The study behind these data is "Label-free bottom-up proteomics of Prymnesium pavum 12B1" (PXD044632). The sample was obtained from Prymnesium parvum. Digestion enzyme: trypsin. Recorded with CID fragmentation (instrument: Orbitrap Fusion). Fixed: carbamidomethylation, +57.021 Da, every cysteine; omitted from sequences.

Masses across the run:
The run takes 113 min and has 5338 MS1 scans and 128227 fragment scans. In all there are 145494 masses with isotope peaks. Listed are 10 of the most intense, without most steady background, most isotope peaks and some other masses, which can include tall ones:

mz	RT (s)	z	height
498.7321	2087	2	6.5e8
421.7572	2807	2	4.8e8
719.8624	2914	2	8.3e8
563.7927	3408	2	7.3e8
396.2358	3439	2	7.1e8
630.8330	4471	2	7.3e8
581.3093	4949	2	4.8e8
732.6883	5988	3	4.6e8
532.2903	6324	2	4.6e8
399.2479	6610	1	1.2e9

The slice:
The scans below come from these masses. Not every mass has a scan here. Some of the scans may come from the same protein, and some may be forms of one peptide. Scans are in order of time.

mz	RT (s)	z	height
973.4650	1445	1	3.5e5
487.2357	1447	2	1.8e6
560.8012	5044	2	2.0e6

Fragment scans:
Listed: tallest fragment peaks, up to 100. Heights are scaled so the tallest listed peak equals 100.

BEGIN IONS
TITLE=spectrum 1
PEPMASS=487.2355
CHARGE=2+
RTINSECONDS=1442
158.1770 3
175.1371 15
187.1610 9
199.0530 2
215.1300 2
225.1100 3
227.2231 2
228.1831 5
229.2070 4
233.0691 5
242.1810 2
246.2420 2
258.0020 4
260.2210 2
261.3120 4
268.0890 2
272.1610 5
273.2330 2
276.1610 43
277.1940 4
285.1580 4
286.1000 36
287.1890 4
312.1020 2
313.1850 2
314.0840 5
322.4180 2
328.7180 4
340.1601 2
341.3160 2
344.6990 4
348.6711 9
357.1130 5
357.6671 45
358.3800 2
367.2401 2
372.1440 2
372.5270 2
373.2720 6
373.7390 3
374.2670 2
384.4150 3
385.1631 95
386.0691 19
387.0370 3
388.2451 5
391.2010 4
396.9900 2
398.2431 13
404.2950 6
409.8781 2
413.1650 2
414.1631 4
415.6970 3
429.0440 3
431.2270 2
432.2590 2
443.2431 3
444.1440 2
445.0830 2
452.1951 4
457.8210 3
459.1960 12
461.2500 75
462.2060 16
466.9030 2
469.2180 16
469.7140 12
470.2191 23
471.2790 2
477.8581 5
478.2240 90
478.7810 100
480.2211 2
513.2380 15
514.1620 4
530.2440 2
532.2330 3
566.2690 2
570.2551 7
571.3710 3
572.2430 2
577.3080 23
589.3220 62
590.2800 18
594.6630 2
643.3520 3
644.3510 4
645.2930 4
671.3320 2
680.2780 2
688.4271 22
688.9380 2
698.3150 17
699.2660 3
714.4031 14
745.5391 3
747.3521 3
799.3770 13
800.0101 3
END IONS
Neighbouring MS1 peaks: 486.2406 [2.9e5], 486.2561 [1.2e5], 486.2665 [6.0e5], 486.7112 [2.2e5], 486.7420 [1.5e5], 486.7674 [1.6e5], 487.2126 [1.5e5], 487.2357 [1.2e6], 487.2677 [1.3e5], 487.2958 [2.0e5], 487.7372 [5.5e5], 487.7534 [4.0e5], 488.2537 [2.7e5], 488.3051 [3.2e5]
Assignments:
- 268.0890: b3-H2O
- 276.1610: y2
- 285.1580: int VQG
- 286.1000: b3
- 344.6990: y6 2+
- 385.1631: b4
- 443.2431: y4-H2O
- 461.2500: y4
- 478.2240: precursor-H2O 2+
- 513.2380: b5
- 570.2551: b6
- 589.3220: y5
- 671.3320: y6-NH3
- 680.2780: b7-H2O
- 698.3150: b7
- 799.3770: b8
What it could be:
  (fo)-AGEVQGQTR (0.90)
From: Tr-type G domain-containing protein (AB1Y20_019518, A0AB34JRC3)

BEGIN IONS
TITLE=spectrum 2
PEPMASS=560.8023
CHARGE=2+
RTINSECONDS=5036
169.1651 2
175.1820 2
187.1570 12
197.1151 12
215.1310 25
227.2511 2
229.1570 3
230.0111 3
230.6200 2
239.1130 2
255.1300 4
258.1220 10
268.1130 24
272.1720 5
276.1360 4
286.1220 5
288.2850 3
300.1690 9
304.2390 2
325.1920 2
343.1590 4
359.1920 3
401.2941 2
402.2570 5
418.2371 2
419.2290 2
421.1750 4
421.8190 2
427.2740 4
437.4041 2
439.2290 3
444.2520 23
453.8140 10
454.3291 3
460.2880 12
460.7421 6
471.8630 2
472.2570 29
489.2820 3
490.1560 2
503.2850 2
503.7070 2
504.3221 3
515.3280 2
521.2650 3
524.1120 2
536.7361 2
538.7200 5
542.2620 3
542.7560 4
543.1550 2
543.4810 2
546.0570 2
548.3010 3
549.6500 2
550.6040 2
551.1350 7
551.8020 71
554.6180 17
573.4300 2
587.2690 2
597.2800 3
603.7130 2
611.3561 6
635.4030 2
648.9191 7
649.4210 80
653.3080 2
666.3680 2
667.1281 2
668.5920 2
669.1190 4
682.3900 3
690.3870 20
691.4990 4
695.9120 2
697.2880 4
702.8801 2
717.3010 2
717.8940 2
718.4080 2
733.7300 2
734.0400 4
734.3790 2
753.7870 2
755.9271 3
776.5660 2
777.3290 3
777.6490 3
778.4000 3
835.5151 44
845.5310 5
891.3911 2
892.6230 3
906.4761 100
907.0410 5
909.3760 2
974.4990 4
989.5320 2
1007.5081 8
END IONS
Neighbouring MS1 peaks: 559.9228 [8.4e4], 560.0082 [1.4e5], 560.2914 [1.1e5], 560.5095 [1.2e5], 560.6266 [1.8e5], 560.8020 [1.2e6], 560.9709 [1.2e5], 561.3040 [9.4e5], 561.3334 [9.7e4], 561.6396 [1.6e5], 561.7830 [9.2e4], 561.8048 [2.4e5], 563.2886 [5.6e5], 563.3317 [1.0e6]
Assignments:
- 215.1310: b2
- 325.1920: y5 2+
- 418.2371: y6 2+
- 439.2290: y3
- 472.2570: b4
- 551.8020: precursor-H2O 2+
- 682.3900: b6
- 906.4761: y7
- 974.4990: b8
- 989.5320: y8-H2O
- 1007.5081: y8
What it could be:
  LTAWPLYEK (0.99)
From: S1 motif domain-containing protein (AB1Y20_001434, A0AB34KBN9)

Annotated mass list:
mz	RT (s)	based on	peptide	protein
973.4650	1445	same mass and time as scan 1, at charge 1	(fo)-AGEVQGQTR	Tr-type G domain-containing protein (A0AB34JRC3)
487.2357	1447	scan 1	(fo)-AGEVQGQTR	Tr-type G domain-containing protein (A0AB34JRC3)
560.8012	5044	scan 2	LTAWPLYEK	S1 motif domain-containing protein (A0AB34KBN9)